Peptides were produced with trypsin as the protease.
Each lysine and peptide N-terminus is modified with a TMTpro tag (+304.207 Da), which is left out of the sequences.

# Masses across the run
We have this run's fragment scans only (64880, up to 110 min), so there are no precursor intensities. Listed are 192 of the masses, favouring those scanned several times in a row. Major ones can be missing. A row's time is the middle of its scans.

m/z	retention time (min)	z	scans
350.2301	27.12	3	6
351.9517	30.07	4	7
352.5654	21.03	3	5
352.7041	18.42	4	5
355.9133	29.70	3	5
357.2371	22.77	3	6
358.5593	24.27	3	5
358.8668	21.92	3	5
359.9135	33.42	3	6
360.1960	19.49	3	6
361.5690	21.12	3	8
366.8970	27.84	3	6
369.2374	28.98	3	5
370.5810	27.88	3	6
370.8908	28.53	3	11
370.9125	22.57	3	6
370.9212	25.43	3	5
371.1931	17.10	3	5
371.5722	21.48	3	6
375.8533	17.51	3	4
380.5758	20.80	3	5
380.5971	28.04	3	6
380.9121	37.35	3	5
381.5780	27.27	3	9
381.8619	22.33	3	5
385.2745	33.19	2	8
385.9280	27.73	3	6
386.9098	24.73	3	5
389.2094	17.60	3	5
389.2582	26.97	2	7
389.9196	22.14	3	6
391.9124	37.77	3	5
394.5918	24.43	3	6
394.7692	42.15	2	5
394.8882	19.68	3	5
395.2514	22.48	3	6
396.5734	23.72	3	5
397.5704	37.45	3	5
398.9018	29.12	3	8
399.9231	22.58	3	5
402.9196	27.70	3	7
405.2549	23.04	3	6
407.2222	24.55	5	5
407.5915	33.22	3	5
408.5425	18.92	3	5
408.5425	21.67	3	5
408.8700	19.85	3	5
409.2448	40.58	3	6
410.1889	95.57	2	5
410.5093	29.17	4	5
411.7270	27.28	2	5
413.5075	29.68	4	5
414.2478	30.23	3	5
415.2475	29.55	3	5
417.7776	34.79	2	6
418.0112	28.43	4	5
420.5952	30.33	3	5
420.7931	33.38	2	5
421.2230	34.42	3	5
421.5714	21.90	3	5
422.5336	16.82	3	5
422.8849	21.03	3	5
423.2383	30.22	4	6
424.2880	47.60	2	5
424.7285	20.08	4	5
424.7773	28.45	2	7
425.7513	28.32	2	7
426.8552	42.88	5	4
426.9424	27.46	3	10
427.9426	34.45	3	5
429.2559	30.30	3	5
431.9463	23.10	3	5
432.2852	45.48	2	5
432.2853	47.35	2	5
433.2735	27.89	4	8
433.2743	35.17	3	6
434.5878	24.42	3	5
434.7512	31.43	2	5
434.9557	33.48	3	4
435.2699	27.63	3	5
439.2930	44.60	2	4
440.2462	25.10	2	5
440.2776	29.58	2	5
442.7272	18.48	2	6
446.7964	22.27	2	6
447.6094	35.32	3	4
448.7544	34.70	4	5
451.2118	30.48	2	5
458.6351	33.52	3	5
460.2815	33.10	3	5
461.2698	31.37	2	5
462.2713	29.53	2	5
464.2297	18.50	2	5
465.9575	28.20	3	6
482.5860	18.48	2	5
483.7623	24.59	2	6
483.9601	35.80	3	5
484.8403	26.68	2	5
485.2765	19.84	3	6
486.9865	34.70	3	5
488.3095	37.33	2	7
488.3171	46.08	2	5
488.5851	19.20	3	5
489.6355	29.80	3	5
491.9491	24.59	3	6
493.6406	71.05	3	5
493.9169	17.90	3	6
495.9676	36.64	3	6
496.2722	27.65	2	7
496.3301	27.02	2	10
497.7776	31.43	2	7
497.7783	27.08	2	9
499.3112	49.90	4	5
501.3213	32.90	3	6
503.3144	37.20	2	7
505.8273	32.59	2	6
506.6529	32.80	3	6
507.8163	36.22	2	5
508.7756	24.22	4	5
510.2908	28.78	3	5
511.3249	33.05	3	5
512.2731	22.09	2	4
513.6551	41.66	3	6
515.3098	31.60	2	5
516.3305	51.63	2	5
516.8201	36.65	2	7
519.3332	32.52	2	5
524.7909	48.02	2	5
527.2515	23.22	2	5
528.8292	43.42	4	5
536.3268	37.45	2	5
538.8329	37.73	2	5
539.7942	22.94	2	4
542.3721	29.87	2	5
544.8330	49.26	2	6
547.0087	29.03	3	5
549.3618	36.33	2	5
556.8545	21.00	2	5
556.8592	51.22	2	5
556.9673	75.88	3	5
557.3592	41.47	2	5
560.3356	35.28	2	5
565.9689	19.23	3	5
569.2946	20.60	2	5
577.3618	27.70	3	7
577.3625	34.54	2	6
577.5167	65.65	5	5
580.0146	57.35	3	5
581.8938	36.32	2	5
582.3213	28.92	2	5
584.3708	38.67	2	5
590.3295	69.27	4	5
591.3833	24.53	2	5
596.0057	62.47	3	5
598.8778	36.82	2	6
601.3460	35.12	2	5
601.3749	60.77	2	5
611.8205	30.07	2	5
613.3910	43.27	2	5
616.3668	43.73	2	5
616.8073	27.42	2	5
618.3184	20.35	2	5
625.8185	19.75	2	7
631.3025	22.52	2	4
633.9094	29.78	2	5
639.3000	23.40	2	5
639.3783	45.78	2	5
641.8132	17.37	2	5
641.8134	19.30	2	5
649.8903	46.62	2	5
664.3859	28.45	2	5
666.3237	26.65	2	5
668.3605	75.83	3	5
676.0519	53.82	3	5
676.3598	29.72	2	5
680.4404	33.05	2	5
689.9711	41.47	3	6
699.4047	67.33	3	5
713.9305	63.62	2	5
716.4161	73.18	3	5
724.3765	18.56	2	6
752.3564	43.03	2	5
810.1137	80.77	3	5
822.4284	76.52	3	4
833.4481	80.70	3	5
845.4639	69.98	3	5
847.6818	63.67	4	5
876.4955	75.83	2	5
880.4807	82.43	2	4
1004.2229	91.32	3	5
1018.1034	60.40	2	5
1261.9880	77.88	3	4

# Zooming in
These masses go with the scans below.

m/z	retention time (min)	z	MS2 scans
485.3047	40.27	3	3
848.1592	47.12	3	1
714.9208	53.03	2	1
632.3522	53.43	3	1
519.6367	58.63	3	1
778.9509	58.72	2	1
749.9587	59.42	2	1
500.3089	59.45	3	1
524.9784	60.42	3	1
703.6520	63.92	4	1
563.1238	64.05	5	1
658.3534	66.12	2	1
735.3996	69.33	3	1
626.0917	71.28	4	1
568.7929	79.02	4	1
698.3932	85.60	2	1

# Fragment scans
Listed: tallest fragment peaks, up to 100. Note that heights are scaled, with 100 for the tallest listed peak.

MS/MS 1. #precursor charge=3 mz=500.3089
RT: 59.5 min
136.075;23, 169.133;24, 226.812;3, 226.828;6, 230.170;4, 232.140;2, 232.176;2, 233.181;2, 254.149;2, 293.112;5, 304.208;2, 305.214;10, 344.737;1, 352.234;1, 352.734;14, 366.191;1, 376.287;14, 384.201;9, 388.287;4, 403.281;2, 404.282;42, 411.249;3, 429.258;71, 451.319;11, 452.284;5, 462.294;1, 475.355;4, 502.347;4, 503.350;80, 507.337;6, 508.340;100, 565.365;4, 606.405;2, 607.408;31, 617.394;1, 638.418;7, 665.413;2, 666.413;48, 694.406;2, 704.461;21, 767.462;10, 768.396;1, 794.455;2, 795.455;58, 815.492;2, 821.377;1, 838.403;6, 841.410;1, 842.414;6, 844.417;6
Fragment annotation:
451.319 → y1+ +K
508.340 → y2+ +G
607.408 → y3+ +V
304.208 → y3++
704.461 → y4+ +P
352.734 → y4++
404.282 → b1+ +V
503.350 → b2+ +V
666.413 → b3+ +Y
795.455 → b4+ +E
815.492 → y5-H2O+
376.287 → a1+
475.355 → a2+
638.418 → a3+
767.462 → a4+
254.149 → int PVG
293.112 → int YE
136.075 → immonium Y
305.214 → cleaved tag
Matches:
1) VVYEPVGK 99%

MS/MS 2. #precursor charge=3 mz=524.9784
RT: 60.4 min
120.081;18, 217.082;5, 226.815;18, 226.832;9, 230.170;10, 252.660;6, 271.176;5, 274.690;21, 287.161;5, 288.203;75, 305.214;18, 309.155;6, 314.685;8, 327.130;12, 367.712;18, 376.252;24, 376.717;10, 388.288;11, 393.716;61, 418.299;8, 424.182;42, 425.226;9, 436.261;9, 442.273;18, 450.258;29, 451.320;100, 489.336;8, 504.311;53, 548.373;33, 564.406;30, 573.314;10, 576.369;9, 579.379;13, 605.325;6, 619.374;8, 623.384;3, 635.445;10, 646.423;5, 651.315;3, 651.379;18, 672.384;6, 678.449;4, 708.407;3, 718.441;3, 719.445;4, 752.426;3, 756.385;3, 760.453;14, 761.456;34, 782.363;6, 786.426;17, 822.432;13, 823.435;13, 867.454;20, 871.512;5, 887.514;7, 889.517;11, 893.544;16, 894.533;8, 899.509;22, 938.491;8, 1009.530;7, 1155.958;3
Fragment annotation:
451.320 → y1+ +K
564.406 → y2+ +I
635.445 → y3+ +A
376.252 → b1+ +A
504.311 → b2+ +Q
651.379 → b3+ +F
752.426 → b4+ +T
867.454 → b5+ +D
938.491 → b6+ +A
1009.530 → b7+ +A
623.384 → a3+
120.081 → immonium F
305.214 → cleaved tag
Matches:
1) AQFTDAAIK 99%

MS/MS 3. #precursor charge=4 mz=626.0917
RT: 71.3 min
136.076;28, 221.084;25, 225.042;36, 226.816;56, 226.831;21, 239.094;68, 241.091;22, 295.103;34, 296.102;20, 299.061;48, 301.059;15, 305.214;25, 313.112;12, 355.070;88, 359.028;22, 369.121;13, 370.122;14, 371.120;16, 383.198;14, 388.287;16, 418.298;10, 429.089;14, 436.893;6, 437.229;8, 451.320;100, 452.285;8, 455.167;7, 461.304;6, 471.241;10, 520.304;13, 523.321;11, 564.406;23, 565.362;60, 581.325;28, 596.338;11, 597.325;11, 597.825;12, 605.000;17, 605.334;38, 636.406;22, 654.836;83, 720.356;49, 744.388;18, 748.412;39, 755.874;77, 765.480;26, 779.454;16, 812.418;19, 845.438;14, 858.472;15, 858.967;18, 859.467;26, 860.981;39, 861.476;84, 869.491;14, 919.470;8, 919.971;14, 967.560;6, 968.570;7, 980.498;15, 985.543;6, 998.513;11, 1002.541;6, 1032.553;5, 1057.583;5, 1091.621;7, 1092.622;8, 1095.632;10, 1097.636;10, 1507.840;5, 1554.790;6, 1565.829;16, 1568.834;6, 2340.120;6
Fragment annotation:
451.320 → y1+ +K
565.362 → y2+ +N
779.454 → y4+ +DV
452.285 → b1+ +F
523.321 → b2+ +A
636.406 → b3+ +L
985.543 → b6+ +PDH
597.325 → b8++ +AH
654.836 → b9++ +D
436.893 → b9+++
720.356 → b10++ +M
755.874 → b11++ +A
812.418 → b12++ +I
919.470 → b14++ +VD
305.214 → cleaved tag
437.229 → b9+++ M+1
597.825 → b8++ M+1
919.971 → b14++ M+1
Matches:
1) FALPDHAHDMAIVDVNK 99%

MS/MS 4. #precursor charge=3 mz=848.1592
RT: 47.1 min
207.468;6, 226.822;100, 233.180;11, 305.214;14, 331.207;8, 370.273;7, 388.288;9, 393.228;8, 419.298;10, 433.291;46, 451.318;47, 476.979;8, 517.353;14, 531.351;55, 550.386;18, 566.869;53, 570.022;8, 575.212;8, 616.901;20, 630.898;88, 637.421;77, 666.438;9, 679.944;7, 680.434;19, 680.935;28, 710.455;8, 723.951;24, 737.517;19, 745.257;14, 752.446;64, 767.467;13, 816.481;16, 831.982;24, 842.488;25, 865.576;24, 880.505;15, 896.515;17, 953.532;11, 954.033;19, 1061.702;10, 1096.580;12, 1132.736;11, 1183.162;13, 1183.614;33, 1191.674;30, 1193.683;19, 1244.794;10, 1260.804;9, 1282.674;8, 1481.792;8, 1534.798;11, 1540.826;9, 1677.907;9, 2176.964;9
Fragment annotation:
451.318 → y1+ +K
550.386 → y2+ +V
637.421 → y3+ +S
752.446 → y4+ +N(deam)
880.505 → y5+ +Q
1096.580 → y7+ +SE
1183.614 → y8+ +S
1282.674 → y9+ +V
1481.792 → y11+ +AQ
1677.907 → y13+ +PV
737.517 → b1+ +K
865.576 → b2+ +Q
433.291 → b2++
1061.702 → b4+ +PV
531.351 → b4++
1132.736 → b5+ +A
566.869 → b5++
1260.804 → b6+ +Q
630.898 → b6++
680.434 → b7++ +V
723.951 → b8++ +S
767.467 → b9++ +S
831.982 → b10++ +E
953.532 → b12++ +QN(deam)
842.488 → precursor-NH3+++
305.214 → cleaved tag
680.935 → b7++ M+1
954.033 → b12++ M+1
Matches:
1) KQPVAQVSSEQN(deam)SVK 95%

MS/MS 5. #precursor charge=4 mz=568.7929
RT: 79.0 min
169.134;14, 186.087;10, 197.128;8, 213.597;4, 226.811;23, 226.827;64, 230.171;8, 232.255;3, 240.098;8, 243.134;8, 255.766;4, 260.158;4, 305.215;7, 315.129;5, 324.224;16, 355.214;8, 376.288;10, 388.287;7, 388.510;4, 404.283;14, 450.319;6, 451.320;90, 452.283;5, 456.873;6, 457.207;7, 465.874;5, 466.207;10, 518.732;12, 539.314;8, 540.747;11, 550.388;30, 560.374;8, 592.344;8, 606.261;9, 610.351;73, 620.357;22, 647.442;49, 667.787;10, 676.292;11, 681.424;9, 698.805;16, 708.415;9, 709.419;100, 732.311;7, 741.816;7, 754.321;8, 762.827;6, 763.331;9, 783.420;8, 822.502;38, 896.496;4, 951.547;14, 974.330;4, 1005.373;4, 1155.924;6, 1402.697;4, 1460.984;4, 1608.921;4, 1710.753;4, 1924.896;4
Fragment annotation: no assignments
Matches: no peptide assigned

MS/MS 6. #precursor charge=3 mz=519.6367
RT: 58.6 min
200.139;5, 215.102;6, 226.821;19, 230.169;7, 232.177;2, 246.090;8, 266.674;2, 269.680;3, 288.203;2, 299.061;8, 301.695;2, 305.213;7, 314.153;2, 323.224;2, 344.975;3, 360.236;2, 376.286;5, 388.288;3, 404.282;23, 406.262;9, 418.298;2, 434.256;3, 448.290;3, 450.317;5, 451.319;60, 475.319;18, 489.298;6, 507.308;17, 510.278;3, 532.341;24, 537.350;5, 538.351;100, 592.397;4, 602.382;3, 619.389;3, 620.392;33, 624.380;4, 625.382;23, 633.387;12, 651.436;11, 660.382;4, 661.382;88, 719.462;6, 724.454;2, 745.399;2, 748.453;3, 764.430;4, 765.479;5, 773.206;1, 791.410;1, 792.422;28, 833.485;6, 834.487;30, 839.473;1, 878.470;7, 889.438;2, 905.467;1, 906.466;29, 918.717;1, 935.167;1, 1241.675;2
Fragment annotation:
451.319 → y1+ +K
538.351 → y2+ +S
269.680 → y2++
651.436 → y3+ +L
765.479 → y4+ +N
404.282 → b1+ +V
475.319 → b2+ +A
532.341 → b3+ +G
661.382 → b4+ +E
792.422 → b5+ +M
906.466 → b6+ +N
748.453 → y4-NH3+
889.438 → b6-NH3+
376.286 → a1+
633.387 → a4+
764.430 → a5+
878.470 → a6+
246.090 → int MN
305.213 → cleaved tag
Matches:
1) VAGEMNLSK 99%

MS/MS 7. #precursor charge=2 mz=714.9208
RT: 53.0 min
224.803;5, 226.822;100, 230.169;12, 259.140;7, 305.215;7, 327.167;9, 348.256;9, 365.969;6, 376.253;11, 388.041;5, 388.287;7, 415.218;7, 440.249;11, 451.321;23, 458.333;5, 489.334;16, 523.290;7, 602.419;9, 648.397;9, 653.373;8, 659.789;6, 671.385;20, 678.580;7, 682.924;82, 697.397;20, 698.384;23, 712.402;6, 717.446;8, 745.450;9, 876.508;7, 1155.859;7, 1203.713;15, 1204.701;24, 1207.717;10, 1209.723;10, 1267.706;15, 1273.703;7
Fragment annotation:
451.321 → y1+ +K
712.402 → y3+ +NM(ox)
376.253 → b1+ +A
489.334 → b2+ +L
602.419 → b3+ +I
717.446 → b4+ +D
648.397 → y3-CH4SO+
876.508 → y5-CH4SO+
348.256 → a1+
682.924 → precursor-CH4SO++
305.215 → cleaved tag
Matches:
1) ALIDNM(ox)K 90%

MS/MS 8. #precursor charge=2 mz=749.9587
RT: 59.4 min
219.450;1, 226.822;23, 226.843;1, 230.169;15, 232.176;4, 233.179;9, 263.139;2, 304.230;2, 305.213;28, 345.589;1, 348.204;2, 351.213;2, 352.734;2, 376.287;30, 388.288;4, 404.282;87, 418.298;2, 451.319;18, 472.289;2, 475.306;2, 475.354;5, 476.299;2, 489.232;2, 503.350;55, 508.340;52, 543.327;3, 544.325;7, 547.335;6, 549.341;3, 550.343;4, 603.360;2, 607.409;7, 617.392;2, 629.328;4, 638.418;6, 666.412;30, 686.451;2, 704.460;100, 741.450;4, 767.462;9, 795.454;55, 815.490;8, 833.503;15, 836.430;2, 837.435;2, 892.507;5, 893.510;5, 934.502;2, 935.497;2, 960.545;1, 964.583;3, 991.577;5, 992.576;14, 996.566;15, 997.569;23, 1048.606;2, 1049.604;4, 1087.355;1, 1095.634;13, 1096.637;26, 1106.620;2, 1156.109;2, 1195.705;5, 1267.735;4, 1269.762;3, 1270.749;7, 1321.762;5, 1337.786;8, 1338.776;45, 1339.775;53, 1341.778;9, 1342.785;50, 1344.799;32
The same neutral mass as scan 1, at another charge and at about the same time. Shared peaks include that scan's b2+, b3+, b4+, y1+, y2+, y3+, y4+ and y4++.
Fragment annotation:
451.319 → y1+ +K
508.340 → y2+ +G
607.409 → y3+ +V
704.460 → y4+ +P
352.734 → y4++
833.503 → y5+ +E
996.566 → y6+ +Y
1095.634 → y7+ +V
404.282 → b1+ +V
503.350 → b2+ +V
666.412 → b3+ +Y
795.454 → b4+ +E
892.507 → b5+ +P
991.577 → b6+ +V
1048.606 → b7+ +G
686.451 → y4-H2O+
815.490 → y5-H2O+
376.287 → a1+
475.354 → a2+
638.418 → a3+
767.462 → a4+
741.450 → precursor-NH3++
263.139 → int VY
489.232 → int VYEP
305.213 → cleaved tag
893.510 → b5+ M+1
Matches:
1) VVYEPVGK 99%

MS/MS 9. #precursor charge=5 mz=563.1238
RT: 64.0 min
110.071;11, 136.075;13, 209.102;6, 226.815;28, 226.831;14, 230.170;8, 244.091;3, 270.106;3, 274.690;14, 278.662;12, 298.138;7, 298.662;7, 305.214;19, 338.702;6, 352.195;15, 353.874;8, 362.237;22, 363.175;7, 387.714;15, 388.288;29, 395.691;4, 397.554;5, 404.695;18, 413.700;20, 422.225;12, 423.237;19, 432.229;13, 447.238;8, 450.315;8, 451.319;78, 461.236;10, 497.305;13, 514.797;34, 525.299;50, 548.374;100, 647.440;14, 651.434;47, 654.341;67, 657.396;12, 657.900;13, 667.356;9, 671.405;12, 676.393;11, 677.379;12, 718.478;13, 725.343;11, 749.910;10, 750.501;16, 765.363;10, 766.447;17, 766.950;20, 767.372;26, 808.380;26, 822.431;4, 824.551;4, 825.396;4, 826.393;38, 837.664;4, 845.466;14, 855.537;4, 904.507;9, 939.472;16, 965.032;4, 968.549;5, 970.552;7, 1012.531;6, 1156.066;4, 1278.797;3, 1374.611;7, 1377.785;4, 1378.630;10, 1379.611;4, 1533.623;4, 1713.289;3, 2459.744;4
Fragment annotation:
451.319 → y1+ +K
548.374 → y2+ +P
274.690 → y2++
647.440 → y3+ +V
718.478 → y4+ +A
855.537 → y5+ +H
657.396 → y9++
362.237 → b1+ +G
525.299 → b2+ +Y
654.341 → b3+ +E
822.431 → b5+ +PA
749.910 → b8++ +EKD
497.305 → a2+
298.138 → int EPA
667.356 → int PITFHA
677.379 → int EKD
845.466 → int PAEKD
110.071 → immonium H
136.075 → immonium Y
305.214 → cleaved tag
657.900 → y9++ M+1
Matches:
1) GYEPAEKDPITFHAVPK 99%

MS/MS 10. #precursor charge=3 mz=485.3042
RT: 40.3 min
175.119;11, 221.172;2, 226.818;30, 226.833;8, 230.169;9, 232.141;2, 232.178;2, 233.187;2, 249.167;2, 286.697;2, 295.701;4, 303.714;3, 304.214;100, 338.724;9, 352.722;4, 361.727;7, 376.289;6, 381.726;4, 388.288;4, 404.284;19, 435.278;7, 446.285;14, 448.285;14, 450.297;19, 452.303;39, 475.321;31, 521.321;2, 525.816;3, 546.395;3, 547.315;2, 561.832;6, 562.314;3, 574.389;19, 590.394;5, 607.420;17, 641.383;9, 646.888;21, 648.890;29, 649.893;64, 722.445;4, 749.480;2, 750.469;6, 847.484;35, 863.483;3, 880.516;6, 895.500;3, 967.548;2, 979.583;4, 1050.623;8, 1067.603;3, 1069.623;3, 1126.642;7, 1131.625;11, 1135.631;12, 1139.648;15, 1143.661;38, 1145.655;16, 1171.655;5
Fragment annotation:
175.119 → y1+ +R
607.420 → y2+ +K
304.214 → y2++
722.445 → y3+ +N(deam)
361.727 → y3++
880.516 → y5+ +TG
979.583 → y6+ +V
1050.623 → y7+ +A
525.816 → y7++
404.284 → b1+ +V
475.321 → b2+ +A
574.389 → b3+ +V
847.484 → b6+ +TGN(deam)
590.394 → y2-NH3+
295.701 → y2-NH3++
381.726 → y4-NH3++
863.483 → y5-NH3+
376.289 → a1+
546.395 → a3+
Matches:
1) VAVTGN(deam)KR 99%

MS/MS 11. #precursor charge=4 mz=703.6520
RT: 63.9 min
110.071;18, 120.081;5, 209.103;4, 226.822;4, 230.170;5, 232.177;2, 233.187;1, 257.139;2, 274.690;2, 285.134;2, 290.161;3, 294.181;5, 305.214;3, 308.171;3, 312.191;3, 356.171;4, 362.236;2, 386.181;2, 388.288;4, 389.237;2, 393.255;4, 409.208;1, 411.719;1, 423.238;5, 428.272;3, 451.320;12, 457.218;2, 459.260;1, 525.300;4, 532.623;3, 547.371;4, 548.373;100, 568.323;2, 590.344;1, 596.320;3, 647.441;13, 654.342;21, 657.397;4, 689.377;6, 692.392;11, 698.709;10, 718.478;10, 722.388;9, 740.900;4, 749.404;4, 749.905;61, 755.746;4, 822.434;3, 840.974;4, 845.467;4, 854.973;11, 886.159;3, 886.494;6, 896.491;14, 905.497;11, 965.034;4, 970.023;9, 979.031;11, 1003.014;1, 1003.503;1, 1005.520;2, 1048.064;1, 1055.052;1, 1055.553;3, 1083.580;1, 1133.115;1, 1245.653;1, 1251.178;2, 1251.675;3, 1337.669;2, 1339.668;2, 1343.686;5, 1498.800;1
Same neutral mass as scan 9, in a different charge state and at about the same time. The peaks in common include scan 9's b5+, b8++, y1+, y2+, y2++, y3+, y4+ and y9++.
Fragment annotation:
451.320 → y1+ +K
548.373 → y2+ +P
274.690 → y2++
647.441 → y3+ +V
718.478 → y4+ +A
428.272 → y5++ +H
657.397 → y9++
362.236 → b1+ +G
525.300 → b2+ +Y
654.342 → b3+ +E
822.434 → b5+ +PA
692.392 → b7++ +EK
1498.800 → b8+ +D
749.905 → b8++
854.973 → b10++ +PI
905.497 → b11++ +T
979.031 → b12++ +F
698.709 → b13+++ +H
722.388 → b14+++ +A
740.900 → b8-H2O++
896.491 → b11-H2O++
970.023 → b12-H2O++
209.103 → int HA
257.139 → int FH-CO
285.134 → int FH
294.181 → int PIT-H2O
308.171 → int HAV
312.191 → int PIT
356.171 → int FHA
386.181 → int TFH
457.218 → int TFHA
459.260 → int PITF
596.320 → int PITFH
845.467 → int PAEKD
110.071 → immonium H
120.081 → immonium F
305.214 → cleaved tag
Matches:
1) GYEPAEKDPITFHAVPK 99%

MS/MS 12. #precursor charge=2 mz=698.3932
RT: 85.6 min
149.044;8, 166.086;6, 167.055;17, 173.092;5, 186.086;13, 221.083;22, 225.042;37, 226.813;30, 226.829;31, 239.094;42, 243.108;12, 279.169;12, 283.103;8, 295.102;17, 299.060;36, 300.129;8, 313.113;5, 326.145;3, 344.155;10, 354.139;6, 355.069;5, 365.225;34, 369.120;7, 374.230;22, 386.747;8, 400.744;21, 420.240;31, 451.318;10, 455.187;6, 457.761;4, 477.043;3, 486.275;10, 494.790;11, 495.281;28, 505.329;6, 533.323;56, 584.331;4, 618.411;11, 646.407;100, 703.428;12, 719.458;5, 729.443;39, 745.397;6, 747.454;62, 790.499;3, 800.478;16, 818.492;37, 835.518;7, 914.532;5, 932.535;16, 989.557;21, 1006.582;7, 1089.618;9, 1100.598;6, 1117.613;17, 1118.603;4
Fragment annotation:
166.086 → y1+ +F
279.169 → y2+ +I
420.240 → b1+ +D
533.323 → b2+ +L
646.407 → b3+ +L
747.454 → b4+ +T
818.492 → b5+ +A
932.535 → b6+ +N
989.557 → b7+ +G
1117.613 → b8+ +Q
729.443 → b4-H2O+
800.478 → b5-H2O+
914.532 → b6-H2O+
505.329 → a2+
618.411 → a3+
719.458 → a4+
790.499 → a5+
1089.618 → a8+
173.092 → int TA
186.086 → int AN
243.108 → int ANG
300.129 → int NGQ
344.155 → int TANG
Matches:
1) DLLTANGQIF 99%

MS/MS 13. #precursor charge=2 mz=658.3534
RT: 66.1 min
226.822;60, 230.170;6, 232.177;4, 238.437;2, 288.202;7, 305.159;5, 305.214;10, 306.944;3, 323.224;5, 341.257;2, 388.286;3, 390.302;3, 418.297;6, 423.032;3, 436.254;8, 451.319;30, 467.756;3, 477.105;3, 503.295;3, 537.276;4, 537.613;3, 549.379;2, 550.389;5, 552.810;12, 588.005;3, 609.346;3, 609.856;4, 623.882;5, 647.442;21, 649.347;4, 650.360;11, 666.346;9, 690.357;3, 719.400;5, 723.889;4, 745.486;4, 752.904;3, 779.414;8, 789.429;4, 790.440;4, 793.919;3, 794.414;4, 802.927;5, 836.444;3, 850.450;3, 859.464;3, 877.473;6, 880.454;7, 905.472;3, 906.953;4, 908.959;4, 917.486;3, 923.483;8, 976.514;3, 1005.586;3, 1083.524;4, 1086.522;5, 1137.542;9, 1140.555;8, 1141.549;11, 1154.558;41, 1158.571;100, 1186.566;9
Fragment annotation:
537.276 → y5+
650.360 → y6+ +L
779.414 → y7+ +E
880.454 → y8+ +T
436.254 → b1+ +M
666.346 → b3+ +TE
836.444 → b5+ +LG
923.483 → b6+ +S
305.159 → y2-NH3+
905.472 → b6-H2O+
976.514 → b7-H2O+
649.347 → precursor-H2O++
305.214 → cleaved tag
Matches:
1) MTELGSAFR 90%

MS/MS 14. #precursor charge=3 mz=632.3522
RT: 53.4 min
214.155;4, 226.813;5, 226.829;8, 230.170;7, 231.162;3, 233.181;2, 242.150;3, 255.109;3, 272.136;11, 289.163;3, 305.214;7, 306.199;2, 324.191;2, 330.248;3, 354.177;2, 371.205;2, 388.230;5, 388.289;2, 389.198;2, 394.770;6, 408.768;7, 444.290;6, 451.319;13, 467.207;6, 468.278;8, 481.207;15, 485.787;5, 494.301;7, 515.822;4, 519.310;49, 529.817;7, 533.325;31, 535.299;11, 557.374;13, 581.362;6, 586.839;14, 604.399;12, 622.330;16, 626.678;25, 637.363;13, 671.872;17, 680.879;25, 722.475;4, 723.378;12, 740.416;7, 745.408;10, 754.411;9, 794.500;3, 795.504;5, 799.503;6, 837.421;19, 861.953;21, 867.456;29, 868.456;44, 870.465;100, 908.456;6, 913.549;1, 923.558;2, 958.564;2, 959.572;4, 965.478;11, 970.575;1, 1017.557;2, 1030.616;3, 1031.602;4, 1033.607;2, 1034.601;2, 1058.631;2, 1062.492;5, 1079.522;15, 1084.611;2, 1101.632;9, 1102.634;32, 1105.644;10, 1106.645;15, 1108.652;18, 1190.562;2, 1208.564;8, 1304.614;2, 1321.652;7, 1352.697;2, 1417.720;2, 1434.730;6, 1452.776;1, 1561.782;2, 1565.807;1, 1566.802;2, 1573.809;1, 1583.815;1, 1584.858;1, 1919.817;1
Fragment annotation:
289.163 → y2+ +NR
388.230 → y3+ +V
535.299 → y4+ +F
622.330 → y5+ +S
723.378 → y6+ +T
837.421 → y7+ +N
908.456 → y8+ +A
965.478 → y9+ +G
1079.522 → y10+ +N
1208.564 → y11+ +E
1321.652 → y12+ +L
1434.730 → y13+ +L
231.162 → b1++ +R
408.768 → b4++ +LLE
494.301 → b6++ +NG
1058.631 → b7+ +A
529.817 → b7++
586.839 → b8++ +N
637.363 → b9++ +T
680.879 → b10++ +S
754.411 → b11++ +F
272.136 → y2-NH3+
371.205 → y3-NH3+
1062.492 → y10-NH3+
1190.562 → y11-H2O+
1304.614 → y12-NH3+
1417.720 → y13-NH3+
557.374 → b2-NH3+
799.503 → b4-NH3+
913.549 → b5-NH3+
970.575 → b6-NH3+
485.787 → b6-NH3++
671.872 → b10-H2O++
745.408 → b11-H2O++
626.678 → precursor-NH3+++
305.214 → cleaved tag
Matches:
1) RLLENGANTSFVNR 99%

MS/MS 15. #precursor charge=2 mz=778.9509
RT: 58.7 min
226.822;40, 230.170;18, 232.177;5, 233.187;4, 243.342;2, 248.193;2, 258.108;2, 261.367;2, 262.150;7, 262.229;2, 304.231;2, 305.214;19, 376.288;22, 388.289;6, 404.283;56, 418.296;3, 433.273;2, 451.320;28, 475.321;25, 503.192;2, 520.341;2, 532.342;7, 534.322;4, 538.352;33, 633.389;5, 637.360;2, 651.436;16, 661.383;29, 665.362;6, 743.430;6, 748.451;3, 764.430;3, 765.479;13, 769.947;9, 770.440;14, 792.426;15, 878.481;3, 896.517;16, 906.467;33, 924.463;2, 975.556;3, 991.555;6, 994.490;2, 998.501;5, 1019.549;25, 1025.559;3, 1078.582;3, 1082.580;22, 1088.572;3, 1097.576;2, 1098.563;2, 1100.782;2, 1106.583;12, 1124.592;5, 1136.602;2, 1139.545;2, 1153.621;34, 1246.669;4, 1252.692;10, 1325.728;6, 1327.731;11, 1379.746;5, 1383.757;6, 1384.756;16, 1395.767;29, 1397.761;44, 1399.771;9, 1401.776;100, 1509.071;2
The same neutral mass as scan 6, in a different charge state and at about the same time. Shared peaks include scan 6's b3+, b4+, b5+, b6+, y1+, y2+, y3+ and y4+.
Fragment annotation:
451.320 → y1+ +K
538.352 → y2+ +S
651.436 → y3+ +L
765.479 → y4+ +N
896.517 → y5+ +M
1025.559 → y6+ +E
1082.580 → y7+ +G
1153.621 → y8+ +A
404.283 → b1+ +V
475.321 → b2+ +A
532.342 → b3+ +G
661.383 → b4+ +E
792.426 → b5+ +M
906.467 → b6+ +N
1019.549 → b7+ +L
1106.583 → b8+ +S
520.341 → y2-H2O+
748.451 → y4-NH3+
1136.602 → y8-NH3+
1088.572 → b8-H2O+
376.288 → a1+
633.389 → a4+
764.430 → a5+
991.555 → a7+
1078.582 → a8+
769.947 → precursor-H2O++
770.440 → precursor-NH3++
258.108 → int AGE
305.214 → cleaved tag
Matches:
1) VAGEMNLSK 99%

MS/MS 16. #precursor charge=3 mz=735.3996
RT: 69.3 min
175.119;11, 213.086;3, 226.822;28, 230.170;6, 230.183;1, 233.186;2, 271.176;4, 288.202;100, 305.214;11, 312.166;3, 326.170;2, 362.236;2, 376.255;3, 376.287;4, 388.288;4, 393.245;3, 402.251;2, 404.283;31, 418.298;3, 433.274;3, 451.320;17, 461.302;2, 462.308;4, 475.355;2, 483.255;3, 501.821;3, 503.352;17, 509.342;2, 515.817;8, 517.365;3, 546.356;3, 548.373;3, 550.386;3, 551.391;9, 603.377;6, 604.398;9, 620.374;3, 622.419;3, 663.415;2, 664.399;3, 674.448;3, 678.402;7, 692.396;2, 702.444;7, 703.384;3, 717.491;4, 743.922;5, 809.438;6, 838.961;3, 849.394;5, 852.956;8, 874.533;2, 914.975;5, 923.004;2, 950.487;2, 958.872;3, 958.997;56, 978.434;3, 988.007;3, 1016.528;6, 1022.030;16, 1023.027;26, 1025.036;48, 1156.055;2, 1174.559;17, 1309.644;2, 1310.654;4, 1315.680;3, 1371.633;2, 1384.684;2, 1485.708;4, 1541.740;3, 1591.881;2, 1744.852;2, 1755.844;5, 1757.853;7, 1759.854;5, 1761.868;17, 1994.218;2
Fragment annotation:
175.119 → y1+ +R
288.202 → y2+ +L
849.394 → y7+
978.434 → y8+ +E
1174.559 → y10+ +PV
914.975 → y17++
376.255 → b1+ +A
433.274 → b2+ +G
546.356 → b3+ +L
603.377 → b4+ +G
702.444 → b5+ +V
874.533 → b7+ +TA
515.817 → b8++ +R
678.402 → b11++ +PVE
743.922 → b12++ +M
809.438 → b13++ +M
852.956 → b14++ +S
958.997 → b16++ +PD
271.176 → y2-NH3+
483.255 → y4-NH3+
1384.684 → y12-NH3+
1485.708 → y13-NH3+
950.487 → b16-NH3++
674.448 → a5+
213.086 → int PD
326.170 → int PVE
305.214 → cleaved tag
Matches:
1) AGLGVTARPVEMMSPDLR 99%

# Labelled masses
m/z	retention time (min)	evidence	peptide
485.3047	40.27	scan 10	VAVTGN(deam)KR
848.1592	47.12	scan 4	KQPVAQVSSEQN(deam)SVK
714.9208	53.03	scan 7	ALIDNM(ox)K
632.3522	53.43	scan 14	RLLENGANTSFVNR
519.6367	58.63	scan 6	VAGEMNLSK
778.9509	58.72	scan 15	VAGEMNLSK
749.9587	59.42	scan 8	VVYEPVGK
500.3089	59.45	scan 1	VVYEPVGK
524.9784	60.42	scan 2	AQFTDAAIK
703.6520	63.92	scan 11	GYEPAEKDPITFHAVPK
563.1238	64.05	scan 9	GYEPAEKDPITFHAVPK
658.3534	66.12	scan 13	MTELGSAFR
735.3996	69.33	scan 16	AGLGVTARPVEMMSPDLR
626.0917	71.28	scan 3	FALPDHAHDMAIVDVNK
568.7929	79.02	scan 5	not assigned
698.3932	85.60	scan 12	DLLTANGQIF